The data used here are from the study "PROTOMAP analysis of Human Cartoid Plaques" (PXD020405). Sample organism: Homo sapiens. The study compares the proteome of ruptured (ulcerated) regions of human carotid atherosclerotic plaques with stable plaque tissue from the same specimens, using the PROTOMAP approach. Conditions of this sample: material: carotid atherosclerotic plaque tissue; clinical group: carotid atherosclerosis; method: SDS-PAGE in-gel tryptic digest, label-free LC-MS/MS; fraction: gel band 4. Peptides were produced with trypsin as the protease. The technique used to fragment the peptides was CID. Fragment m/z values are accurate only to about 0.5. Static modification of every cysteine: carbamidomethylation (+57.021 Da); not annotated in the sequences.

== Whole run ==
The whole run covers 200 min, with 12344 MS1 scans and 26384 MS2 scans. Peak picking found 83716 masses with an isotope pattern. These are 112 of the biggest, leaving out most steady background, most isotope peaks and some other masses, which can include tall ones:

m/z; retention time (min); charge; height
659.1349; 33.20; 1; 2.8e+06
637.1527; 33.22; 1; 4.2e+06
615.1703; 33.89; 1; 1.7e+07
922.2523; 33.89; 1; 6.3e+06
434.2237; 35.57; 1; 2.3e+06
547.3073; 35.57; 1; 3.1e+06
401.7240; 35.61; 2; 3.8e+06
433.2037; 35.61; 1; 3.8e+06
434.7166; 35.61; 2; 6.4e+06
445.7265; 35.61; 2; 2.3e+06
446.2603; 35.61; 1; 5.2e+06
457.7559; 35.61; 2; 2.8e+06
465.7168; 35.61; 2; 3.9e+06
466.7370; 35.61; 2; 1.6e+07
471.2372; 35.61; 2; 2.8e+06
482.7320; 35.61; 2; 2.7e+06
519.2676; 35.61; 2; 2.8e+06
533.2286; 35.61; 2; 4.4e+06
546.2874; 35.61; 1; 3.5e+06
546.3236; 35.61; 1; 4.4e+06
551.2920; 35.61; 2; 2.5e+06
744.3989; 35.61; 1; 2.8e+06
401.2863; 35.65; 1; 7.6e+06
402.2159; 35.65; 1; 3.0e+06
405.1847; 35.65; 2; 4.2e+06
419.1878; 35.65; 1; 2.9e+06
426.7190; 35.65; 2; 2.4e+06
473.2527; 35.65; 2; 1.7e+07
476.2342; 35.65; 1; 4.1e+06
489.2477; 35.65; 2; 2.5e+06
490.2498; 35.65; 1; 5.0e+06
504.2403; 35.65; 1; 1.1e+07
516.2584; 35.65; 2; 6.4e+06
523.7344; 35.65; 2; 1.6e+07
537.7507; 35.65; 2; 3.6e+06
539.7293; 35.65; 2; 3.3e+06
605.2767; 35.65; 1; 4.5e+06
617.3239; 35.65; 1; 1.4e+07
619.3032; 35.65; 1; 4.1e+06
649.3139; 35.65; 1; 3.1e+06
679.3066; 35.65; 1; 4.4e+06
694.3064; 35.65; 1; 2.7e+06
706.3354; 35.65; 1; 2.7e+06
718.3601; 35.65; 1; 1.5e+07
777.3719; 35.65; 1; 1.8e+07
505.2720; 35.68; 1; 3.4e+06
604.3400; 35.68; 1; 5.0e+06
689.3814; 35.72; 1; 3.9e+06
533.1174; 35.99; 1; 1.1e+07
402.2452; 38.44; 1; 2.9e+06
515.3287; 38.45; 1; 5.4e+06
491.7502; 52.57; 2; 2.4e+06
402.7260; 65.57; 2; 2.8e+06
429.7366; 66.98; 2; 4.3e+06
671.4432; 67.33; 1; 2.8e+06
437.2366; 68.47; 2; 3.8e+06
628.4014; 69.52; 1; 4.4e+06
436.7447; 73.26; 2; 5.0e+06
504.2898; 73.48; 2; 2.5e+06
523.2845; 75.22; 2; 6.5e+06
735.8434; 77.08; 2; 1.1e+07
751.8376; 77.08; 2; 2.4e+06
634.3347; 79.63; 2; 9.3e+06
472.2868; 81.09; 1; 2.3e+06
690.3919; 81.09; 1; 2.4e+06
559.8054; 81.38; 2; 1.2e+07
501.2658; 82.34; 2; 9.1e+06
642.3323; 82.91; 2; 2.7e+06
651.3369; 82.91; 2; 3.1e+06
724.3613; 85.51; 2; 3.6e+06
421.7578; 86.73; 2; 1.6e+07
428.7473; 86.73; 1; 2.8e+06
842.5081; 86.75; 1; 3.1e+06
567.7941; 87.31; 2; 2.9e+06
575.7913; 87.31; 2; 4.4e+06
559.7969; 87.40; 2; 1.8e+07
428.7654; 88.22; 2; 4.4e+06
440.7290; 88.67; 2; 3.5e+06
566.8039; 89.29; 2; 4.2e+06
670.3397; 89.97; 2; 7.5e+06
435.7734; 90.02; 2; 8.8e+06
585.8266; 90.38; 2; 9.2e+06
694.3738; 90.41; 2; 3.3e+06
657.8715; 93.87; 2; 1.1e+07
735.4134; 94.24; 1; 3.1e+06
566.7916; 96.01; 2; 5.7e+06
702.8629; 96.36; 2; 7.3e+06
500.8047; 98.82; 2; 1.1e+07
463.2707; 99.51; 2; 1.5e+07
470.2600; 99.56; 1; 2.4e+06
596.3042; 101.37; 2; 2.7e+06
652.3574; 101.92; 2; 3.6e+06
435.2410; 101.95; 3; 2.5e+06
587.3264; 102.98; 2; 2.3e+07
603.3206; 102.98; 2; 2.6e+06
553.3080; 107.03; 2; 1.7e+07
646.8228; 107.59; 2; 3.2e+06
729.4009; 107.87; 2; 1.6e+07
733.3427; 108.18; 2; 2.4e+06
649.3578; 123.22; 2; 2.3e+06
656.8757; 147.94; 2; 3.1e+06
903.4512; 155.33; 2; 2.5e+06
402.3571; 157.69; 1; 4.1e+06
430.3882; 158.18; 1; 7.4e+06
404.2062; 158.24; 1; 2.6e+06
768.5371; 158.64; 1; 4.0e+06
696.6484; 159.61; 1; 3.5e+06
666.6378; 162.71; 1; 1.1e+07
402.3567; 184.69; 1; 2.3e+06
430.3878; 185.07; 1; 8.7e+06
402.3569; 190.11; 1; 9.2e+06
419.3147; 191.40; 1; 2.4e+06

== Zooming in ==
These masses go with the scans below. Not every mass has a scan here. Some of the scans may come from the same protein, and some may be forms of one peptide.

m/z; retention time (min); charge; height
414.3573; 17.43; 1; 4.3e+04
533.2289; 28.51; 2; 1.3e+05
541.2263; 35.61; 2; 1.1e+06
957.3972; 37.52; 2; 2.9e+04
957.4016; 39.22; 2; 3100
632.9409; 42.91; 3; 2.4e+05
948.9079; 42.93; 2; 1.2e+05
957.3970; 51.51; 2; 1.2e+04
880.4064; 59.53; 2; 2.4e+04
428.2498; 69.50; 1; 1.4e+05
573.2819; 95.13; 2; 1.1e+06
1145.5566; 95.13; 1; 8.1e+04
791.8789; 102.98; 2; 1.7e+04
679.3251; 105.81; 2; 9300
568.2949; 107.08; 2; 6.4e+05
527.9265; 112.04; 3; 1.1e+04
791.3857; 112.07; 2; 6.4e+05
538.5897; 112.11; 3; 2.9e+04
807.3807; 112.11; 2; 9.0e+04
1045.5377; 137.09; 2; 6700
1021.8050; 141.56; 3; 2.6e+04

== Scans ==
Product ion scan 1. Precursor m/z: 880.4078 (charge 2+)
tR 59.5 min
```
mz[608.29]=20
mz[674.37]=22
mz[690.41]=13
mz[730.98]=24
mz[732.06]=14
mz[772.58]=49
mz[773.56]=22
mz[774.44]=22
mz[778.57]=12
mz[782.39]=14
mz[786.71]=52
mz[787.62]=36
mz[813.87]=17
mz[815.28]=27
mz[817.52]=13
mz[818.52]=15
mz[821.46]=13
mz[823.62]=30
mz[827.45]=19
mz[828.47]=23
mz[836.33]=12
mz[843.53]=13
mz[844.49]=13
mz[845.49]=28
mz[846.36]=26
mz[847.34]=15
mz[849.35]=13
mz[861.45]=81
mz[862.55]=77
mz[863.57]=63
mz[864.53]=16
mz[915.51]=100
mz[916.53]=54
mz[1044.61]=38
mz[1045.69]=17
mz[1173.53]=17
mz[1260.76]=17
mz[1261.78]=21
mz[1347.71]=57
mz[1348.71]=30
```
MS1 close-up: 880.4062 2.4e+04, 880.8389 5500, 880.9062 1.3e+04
Identified fragments: y5 = 690.41 | y6 = 818.52 | y7 = 915.51 | y8 = 1044.61 | y9 = 1173.53 | y10 = 1260.76 | y11 = 1347.71 | y11²⁺ = 674.37 | y12²⁺ = 730.98 | y14²⁺ = 823.62 | b8 = 845.49 | b8-H2O = 827.45 | b8-NH3 = 828.47 | y7 isotope = 916.53 | y8 isotope = 1045.69 | y11 isotope = 1348.71
Rank 1: NGQISSEEPKQEEER - firm, 99%
Source protein: Caldesmon (CALD1, Q05682)

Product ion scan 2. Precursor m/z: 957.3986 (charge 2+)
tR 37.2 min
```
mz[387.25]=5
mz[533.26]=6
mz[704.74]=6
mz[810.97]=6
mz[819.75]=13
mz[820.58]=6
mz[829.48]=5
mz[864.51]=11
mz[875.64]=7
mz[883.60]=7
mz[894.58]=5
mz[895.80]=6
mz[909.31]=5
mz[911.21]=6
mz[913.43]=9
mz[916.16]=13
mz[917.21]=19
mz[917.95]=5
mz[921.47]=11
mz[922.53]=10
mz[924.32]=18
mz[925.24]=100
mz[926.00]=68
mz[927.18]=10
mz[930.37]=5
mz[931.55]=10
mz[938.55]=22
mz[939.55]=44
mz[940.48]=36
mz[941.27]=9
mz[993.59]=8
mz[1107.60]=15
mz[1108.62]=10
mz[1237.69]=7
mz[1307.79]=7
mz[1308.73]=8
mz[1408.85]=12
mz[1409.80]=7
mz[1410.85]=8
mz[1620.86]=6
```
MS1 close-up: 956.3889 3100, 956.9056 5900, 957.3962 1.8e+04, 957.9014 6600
Identified fragments: y4 = 533.26 | y7 = 864.51 | y8 = 993.59 | y9 = 1107.60 | y11 = 1307.79 | y12 = 1408.85 | b8 = 921.47 | y3-H2O = 387.25 | y14²⁺ or b14²⁺ = 819.75 | y9 isotope = 1108.62 | y11 isotope = 1308.73 | y12 isotope = 1409.80
Rank 1: M[+15.9949]QN[+0.9840]DTAENETTEKEEK - fair, 65%; or M[+15.9949]QNDTAEN[+0.9840]ETTEKEEK - speculative, 15%; or M[+15.9949]Q[+0.9840]NDTAENETTEKEEK - speculative, 10%
Same sequence; the site is what is uncertain.
Source protein: Caldesmon (CALD1, Q05682)

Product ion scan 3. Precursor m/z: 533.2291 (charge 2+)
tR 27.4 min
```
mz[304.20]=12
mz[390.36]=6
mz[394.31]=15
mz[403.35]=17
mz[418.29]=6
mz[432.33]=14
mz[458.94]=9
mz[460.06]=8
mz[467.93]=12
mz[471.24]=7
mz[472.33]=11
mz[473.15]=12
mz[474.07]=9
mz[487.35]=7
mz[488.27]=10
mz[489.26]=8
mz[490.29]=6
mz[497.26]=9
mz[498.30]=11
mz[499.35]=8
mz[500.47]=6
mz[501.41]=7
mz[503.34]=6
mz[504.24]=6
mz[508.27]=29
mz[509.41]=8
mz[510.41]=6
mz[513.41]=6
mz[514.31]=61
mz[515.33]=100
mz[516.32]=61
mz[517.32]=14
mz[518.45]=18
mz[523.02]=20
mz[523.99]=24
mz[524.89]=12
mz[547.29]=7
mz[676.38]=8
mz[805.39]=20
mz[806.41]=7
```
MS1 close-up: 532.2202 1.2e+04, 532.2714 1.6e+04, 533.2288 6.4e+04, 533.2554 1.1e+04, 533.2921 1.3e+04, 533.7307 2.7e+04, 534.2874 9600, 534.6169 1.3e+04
Identified fragments: y2 = 304.20 | y3 = 432.33 | y4 = 547.29 | y5 = 676.38 | y6 = 805.39 | y6²⁺ = 403.35 | y7²⁺ = 467.93 | b3 = 390.36 | y6 isotope = 806.41
Rank 1: MEEEDKER - firm, 99%
Source protein: Caldesmon (CALD1, Q05682)

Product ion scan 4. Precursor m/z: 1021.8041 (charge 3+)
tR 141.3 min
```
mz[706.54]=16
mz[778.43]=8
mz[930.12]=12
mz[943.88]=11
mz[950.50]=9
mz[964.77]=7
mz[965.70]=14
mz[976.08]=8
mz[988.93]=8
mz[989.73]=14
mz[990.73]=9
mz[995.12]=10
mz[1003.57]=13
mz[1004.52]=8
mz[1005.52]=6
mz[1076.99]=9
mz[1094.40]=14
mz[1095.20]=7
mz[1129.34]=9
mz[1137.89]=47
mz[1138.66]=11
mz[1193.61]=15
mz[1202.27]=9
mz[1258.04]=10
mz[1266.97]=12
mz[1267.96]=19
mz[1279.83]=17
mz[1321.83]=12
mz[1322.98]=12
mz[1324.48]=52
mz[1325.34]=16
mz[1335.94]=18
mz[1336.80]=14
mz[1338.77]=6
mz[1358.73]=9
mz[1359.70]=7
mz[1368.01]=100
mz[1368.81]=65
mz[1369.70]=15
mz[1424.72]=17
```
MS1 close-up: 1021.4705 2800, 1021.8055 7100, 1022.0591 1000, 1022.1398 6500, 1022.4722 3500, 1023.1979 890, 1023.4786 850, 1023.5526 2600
Identified fragments: y19²⁺ = 1094.40 | y20²⁺ = 1137.89 | y22²⁺ = 1266.97 | y23²⁺ = 1324.48 | y24²⁺ = 1368.01 | y25²⁺ = 1424.72 | y25³⁺ = 950.50
Rank 1: TNISDEESEQATEMLVHNAQN[+0.9840]LM[+15.9949]QSVK - speculative, 25%; or TNISDEESEQATEM[+15.9949]LVHNAQNLMQ[+0.9840]SVK - speculative, 20%; or TNISDEESEQATEMLVHN[+0.9840]AQNLM[+15.9949]QSVK - speculative, 10%; or TNISDEESEQATEMLVHNAQ[+0.9840]NLM[+15.9949]QSVK - speculative, 5%
Same sequence; the site is what is uncertain.
Source protein: Vinculin (VCL, P18206), if the peptide is right

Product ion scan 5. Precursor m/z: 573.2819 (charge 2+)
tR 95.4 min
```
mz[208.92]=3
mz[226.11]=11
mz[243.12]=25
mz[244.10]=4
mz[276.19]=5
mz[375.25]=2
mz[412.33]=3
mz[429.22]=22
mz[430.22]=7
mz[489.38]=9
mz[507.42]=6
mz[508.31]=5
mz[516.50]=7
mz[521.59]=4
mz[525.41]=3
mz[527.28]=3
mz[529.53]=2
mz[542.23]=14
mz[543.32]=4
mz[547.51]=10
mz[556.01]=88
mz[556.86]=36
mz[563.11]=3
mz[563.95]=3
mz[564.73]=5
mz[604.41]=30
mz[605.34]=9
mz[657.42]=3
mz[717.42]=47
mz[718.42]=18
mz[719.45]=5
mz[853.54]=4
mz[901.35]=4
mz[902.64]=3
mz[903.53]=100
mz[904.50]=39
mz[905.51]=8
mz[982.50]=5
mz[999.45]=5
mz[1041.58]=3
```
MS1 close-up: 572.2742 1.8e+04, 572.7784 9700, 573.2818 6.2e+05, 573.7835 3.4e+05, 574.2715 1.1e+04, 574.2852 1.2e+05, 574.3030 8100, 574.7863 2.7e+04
Identified fragments: y2 = 276.19 | y3 = 375.25 | y4 = 489.38 | y5 = 604.41 | y6 = 717.42 | y7 = 903.53 | y8²⁺ = 516.50 | b2 = 243.12 | b3 = 429.22 | b4 = 542.23 | b5 = 657.42 | b8 = 999.45 | b2-NH3 = 226.11 | b3-NH3 = 412.33 | b4-NH3 = 525.41 | b7-NH3 = 853.54 | b8-NH3 = 982.50 | b3 isotope = 430.22 | b4 isotope = 543.32 | y5 isotope = 605.34 | y6 isotope = 718.42 | y7 isotope = 904.50
Rank 1: NQWIDNVEK - firm, 99%
Source protein: Vinculin (VCL, P18206)

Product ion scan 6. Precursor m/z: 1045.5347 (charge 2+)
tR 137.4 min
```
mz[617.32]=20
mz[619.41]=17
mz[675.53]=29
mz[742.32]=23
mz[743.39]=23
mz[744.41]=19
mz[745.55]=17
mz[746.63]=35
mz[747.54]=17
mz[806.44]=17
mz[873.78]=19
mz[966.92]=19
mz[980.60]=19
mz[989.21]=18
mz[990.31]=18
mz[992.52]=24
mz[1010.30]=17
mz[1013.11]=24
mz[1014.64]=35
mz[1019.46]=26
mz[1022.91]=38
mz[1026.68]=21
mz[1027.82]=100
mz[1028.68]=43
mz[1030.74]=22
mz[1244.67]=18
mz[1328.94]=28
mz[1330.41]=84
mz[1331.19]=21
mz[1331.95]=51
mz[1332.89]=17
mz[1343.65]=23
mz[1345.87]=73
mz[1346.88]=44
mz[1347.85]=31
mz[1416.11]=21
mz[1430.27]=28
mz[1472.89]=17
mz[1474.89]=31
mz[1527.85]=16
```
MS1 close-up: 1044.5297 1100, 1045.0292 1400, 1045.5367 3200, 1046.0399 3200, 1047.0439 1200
Identified fragments: y7 = 675.53 | y8 = 746.63 | y13 = 1346.88 | y14 = 1474.89 | b14 = 1472.89 | y8 isotope = 747.54 | y13 isotope = 1347.85
Rank 1: VAM[+15.9949]ANIQPQM[+31.9898]LVAGATSIAR - speculative, 35%
Source protein: Vinculin (VCL, P18206), if the peptide is right

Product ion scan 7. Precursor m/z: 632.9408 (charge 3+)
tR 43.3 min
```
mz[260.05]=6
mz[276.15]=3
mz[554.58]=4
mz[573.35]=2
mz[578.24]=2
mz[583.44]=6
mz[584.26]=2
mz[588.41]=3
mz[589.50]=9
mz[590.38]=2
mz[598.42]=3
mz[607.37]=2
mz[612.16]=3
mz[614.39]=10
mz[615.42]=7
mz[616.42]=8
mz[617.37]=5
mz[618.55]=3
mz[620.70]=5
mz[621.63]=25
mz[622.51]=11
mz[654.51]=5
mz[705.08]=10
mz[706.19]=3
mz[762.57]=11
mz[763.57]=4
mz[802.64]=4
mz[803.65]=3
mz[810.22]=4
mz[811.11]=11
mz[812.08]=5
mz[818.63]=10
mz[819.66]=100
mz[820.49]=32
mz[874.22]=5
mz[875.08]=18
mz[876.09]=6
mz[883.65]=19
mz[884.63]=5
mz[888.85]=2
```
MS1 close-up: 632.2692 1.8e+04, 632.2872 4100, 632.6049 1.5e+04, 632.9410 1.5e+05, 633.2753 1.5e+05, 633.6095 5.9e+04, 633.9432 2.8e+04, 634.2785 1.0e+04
Identified fragments: y2 = 276.15 | y11²⁺ = 654.51 | y12²⁺ = 705.08 | y13²⁺ = 762.57 | y14²⁺ = 819.66 | y15²⁺ = 883.65 | y15³⁺ = 589.50 | b2 = 260.05
Rank 1: MQNDTAENETTEKEEK - firm, 99%
Source protein: Caldesmon (CALD1, Q05682)

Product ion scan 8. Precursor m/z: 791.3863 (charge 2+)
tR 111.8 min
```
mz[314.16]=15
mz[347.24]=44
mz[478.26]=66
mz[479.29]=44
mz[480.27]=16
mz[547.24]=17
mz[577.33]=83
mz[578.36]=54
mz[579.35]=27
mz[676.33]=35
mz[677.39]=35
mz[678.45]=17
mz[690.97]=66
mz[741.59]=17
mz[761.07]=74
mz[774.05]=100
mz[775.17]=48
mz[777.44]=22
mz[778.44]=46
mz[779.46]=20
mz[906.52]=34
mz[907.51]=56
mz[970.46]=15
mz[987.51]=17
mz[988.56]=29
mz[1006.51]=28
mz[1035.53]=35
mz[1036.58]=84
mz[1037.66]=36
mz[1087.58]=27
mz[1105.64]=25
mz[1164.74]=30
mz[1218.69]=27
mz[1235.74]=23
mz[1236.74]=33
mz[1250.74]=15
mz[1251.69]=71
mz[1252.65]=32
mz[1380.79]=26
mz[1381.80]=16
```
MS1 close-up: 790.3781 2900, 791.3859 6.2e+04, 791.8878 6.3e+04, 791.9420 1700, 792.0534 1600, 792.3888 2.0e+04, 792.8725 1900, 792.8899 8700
Identified fragments: y3 = 347.24 | y4 = 478.26 | y5 = 577.33 | y7 = 777.44 | y8 = 906.52 | y9 = 1035.53 | y11 = 1250.74 | b5 = 547.24 | b11 = 1235.74 | b3-H2O = 314.16 | b9-H2O = 987.51 | b10-NH3 = 1087.58 | b6 or y6 = 676.33
Rank 1: TTESQEETVVMSLK - firm, 99%
Source protein: Caldesmon (CALD1, Q05682)

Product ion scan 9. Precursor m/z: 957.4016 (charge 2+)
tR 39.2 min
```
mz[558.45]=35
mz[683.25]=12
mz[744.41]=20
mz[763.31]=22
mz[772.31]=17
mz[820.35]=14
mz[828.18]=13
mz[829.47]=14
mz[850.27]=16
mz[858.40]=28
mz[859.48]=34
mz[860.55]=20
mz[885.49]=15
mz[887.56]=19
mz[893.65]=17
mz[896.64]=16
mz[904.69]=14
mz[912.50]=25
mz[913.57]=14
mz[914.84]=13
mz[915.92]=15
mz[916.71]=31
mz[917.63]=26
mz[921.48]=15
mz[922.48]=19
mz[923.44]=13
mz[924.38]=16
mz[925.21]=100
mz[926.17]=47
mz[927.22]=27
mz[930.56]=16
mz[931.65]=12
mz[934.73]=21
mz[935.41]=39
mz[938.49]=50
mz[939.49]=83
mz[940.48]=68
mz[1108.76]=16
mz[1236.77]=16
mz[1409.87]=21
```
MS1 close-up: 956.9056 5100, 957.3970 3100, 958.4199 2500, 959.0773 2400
Identified fragments: y9 = 1108.76 | y12 = 1409.87 | b8 = 921.48 | y13²⁺ or y6 = 763.31
Rank 1: M[+15.9949]QNDTAEN[+0.9840]ETTEKEEK - speculative, 35%
Source protein: Caldesmon (CALD1, Q05682), if the peptide is right

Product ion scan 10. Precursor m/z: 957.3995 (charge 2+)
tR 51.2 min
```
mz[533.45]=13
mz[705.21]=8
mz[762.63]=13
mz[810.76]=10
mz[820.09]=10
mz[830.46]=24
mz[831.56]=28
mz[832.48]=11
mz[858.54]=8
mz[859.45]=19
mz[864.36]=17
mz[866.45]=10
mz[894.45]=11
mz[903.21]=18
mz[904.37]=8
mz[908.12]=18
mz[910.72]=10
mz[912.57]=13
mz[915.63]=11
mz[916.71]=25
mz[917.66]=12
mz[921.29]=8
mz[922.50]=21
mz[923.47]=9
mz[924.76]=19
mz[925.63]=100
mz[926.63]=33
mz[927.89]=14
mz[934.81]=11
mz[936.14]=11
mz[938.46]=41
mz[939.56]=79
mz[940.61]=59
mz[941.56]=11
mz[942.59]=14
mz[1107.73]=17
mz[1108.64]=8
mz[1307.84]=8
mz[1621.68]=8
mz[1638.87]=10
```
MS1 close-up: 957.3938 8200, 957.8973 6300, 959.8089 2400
Identified fragments: y4 = 533.45 | y7 = 864.36 | y9 = 1107.73 | y11 = 1307.84 | y12²⁺ = 705.21 | y13²⁺ = 762.63 | b8 = 921.29 | y14²⁺ or b14²⁺ = 820.09 | b14-NH3 or y14-NH3 = 1621.68 | y14 or b14 = 1638.87 | y9 isotope = 1108.64
Rank 1: M[+15.9949]QN[+0.9840]DTAENETTEKEEK - tentative, 55%; or M[+15.9949]QNDTAEN[+0.9840]ETTEKEEK - speculative, 30%
Same sequence; the site is what is uncertain.
Source protein: Caldesmon (CALD1, Q05682)

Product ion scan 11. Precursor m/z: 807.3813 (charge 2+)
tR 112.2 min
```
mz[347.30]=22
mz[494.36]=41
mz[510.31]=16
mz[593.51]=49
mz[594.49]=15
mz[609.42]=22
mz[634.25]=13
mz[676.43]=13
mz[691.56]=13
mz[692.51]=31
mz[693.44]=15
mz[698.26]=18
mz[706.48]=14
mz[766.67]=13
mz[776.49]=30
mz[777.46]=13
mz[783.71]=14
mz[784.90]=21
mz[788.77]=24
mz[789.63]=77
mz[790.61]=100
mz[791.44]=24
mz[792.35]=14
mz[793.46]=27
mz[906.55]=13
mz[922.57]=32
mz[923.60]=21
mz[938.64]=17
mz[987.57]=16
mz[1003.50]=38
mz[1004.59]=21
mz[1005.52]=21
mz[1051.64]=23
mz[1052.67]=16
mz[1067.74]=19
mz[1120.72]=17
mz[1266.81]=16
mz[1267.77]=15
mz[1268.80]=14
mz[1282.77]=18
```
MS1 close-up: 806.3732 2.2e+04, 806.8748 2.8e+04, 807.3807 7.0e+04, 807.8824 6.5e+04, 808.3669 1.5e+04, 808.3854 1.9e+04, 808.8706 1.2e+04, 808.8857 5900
Compared with scan 8, this peptide measures about 31.99 Da heavier. The peaks in common include that scan's y3. Shifted by that mass: scan 8's y4 to 510.31, y5 to 609.42, y8 to 938.64, y9 to 1067.74, y11 to 1282.77.
Identified fragments: y3 = 347.30 | y4 = 510.31 | y5 = 609.42 | y8 = 938.64 | y9 = 1067.74 | y11 = 1282.77 | y12²⁺ = 706.48 | b6 = 676.43 | b8 = 906.55 | b9 = 1005.52 | y6-NH3 = 691.56 | b9-H2O = 987.57
Rank 1: TTESQEETVVM[+31.9898]SLK - good, 90%
Source protein: Caldesmon (CALD1, Q05682)

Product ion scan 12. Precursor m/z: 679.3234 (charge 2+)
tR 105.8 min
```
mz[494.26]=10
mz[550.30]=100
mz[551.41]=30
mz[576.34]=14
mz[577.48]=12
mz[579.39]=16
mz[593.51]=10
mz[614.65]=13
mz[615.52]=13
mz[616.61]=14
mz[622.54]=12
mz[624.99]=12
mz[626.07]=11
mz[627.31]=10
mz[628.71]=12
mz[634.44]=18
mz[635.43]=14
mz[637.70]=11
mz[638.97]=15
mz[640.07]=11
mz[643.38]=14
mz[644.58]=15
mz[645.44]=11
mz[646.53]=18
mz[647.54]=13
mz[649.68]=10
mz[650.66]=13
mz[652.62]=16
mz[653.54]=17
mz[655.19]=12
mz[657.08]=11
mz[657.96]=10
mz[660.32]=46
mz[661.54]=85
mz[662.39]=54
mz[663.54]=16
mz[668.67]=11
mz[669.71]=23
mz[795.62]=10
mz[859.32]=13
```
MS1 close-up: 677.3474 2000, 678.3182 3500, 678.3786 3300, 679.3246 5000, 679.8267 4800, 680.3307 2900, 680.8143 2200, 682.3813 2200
Identified fragments: y6 = 576.34
Rank 1: LSSM[+15.9949]AM[+31.9898]ISGLSGR - speculative, 25%
Source protein: Myosin light chain kinase, smooth muscle (MYLK, Q15746), if the peptide is right

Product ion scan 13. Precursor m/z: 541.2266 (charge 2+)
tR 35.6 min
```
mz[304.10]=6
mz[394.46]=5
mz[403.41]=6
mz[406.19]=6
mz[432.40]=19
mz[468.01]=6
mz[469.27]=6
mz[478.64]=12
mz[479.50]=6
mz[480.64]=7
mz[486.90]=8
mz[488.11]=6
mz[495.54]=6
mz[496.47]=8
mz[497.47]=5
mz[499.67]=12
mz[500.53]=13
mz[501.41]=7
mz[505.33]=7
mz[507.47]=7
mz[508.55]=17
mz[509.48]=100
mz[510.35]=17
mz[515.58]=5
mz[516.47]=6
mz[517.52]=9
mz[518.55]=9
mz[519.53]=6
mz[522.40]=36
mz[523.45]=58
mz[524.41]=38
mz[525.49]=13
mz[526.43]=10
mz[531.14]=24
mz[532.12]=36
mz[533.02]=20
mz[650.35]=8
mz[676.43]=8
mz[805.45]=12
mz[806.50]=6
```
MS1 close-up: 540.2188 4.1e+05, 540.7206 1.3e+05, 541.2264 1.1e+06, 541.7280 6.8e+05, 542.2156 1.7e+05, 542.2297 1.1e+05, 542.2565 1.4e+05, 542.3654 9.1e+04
Against scan 3, this peptide measures about 15.99 Da heavier. The peaks in common include scan 3's y2, y3, y5, y6, y6²⁺ and y7²⁺. Moved by the same mass: that scan's b3 to 406.19.
Identified fragments: y2 = 304.10 | y3 = 432.40 | y5 = 676.43 | y6 = 805.45 | y6²⁺ = 403.41 | y7²⁺ = 468.01 | b3 = 406.19 | b5 = 650.35 | p-H2O²⁺ = 532.12 | y6 isotope = 806.50
Rank 1: M[+15.9949]EEEDKER - firm, 98%
Source protein: Caldesmon (CALD1, Q05682)

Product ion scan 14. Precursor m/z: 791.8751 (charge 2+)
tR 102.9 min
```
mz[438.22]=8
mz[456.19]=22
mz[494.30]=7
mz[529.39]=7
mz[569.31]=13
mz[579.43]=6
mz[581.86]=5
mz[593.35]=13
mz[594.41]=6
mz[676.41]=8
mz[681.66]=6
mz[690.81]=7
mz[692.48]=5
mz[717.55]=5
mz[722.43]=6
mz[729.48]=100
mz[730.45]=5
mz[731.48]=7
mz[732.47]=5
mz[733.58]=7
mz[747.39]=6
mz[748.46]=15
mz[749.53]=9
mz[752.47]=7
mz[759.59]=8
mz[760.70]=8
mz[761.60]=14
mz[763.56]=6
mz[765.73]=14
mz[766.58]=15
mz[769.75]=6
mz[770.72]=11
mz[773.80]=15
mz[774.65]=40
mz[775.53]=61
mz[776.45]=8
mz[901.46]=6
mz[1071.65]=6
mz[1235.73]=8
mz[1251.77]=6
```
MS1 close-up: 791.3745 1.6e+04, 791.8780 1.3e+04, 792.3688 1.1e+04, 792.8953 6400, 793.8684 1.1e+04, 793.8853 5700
Identified fragments: none
Rank 1: no confident match

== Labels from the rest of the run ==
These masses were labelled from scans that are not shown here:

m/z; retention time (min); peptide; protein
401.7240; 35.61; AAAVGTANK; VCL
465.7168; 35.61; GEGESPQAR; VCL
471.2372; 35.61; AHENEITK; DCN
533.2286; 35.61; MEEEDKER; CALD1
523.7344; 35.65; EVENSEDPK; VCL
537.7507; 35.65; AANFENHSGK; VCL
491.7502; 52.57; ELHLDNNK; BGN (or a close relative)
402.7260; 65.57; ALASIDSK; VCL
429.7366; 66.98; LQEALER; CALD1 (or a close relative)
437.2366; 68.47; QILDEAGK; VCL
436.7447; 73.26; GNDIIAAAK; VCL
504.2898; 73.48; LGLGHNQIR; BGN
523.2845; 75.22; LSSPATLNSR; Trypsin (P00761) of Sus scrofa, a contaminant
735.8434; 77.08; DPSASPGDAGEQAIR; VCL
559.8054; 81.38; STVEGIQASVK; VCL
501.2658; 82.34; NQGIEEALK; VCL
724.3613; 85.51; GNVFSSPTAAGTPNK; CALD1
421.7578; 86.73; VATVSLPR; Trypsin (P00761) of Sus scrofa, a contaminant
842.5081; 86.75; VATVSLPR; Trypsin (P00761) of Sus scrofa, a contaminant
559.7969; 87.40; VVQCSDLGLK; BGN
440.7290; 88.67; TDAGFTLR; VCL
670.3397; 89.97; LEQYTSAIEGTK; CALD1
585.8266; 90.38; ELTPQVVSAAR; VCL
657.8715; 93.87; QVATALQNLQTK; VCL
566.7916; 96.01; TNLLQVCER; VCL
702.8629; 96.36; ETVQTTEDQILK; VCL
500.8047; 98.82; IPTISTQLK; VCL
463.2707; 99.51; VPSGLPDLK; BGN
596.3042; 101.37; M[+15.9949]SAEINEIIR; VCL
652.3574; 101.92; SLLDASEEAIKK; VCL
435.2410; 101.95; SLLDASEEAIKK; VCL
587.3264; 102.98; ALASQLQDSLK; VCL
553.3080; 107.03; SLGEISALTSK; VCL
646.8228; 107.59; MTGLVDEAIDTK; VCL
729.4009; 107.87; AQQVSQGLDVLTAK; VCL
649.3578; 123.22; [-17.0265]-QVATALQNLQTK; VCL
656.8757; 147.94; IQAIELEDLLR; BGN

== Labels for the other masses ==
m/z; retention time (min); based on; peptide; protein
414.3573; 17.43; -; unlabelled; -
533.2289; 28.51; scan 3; MEEEDKER; CALD1
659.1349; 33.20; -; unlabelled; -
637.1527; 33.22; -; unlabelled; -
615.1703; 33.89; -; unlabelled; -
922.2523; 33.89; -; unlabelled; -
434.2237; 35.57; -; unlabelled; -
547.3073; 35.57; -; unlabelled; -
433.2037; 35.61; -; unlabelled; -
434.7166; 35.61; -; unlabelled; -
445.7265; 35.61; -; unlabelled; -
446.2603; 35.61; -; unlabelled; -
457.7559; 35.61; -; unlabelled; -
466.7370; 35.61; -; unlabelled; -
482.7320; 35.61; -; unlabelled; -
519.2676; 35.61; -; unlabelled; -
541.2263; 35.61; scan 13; M[+15.9949]EEEDKER; CALD1
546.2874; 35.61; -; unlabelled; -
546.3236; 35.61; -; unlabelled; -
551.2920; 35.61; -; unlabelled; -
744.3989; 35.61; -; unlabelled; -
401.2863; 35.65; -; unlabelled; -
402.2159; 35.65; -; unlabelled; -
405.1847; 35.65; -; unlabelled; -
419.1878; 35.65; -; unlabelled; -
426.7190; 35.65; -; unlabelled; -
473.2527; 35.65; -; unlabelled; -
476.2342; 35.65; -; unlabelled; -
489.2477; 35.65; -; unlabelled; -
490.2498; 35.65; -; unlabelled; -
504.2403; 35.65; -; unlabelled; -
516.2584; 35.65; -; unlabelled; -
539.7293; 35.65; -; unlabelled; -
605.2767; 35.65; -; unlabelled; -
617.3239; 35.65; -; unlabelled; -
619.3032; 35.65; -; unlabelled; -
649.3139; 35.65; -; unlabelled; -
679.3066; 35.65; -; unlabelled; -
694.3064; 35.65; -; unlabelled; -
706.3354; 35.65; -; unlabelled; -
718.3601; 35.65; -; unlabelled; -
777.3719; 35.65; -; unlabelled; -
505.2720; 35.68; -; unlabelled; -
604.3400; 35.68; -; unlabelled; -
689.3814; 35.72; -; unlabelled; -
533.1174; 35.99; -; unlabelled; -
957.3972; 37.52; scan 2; M[+15.9949]QN[+0.9840]DTAENETTEKEEK (site uncertain); CALD1
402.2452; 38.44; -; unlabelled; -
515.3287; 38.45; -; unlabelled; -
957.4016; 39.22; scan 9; M[+15.9949]QNDTAEN[+0.9840]ETTEKEEK (only a guess); CALD1, if the peptide is right
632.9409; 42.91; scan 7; MQNDTAENETTEKEEK; CALD1
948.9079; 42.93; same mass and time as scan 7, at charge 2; MQNDTAENETTEKEEK; CALD1
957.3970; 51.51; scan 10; M[+15.9949]QN[+0.9840]DTAENETTEKEEK (site uncertain); CALD1
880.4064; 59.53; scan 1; NGQISSEEPKQEEER; CALD1
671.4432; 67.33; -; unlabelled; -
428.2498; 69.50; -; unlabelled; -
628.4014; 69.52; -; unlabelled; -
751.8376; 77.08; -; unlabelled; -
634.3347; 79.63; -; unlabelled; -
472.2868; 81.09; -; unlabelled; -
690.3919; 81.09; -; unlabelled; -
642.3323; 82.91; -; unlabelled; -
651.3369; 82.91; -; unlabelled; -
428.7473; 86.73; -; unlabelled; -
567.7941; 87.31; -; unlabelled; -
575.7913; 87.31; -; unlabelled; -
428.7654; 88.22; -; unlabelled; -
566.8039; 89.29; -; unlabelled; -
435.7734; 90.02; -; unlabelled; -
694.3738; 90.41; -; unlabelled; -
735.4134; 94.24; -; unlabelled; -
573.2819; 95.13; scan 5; NQWIDNVEK; VCL
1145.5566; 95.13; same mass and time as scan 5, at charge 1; NQWIDNVEK; VCL
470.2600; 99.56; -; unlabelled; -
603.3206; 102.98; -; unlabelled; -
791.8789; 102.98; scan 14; unlabelled; -
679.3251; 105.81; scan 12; LSSM[+15.9949]AM[+31.9898]ISGLSGR (only a guess); MYLK, if the peptide is right
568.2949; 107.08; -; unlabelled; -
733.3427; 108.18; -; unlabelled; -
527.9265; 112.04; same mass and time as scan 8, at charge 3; TTESQEETVVMSLK; CALD1
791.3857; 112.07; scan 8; TTESQEETVVMSLK; CALD1
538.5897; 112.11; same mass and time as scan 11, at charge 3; TTESQEETVVM[+31.9898]SLK; CALD1
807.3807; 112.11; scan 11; TTESQEETVVM[+31.9898]SLK; CALD1
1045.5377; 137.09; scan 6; VAM[+15.9949]ANIQPQM[+31.9898]LVAGATSIAR (only a guess); VCL, if the peptide is right
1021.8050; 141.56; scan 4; TNISDEESEQATEMLVHNAQN[+0.9840]LM[+15.9949]QSVK (only a guess); VCL, if the peptide is right
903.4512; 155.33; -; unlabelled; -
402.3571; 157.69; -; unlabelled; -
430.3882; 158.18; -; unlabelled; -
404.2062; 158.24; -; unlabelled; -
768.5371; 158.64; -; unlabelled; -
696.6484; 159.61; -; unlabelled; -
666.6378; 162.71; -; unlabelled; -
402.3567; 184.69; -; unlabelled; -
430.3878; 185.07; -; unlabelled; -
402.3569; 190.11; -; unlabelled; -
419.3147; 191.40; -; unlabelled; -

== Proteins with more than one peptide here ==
- Scans 1, 2, 3, 7, 8, 10, 11 and 13: 4 peptides of Caldesmon (CALD1, Q05682). These scans cover residues 137-152, 216-244 and 257-264 of its 793 residues. Scan 9 may belong here too.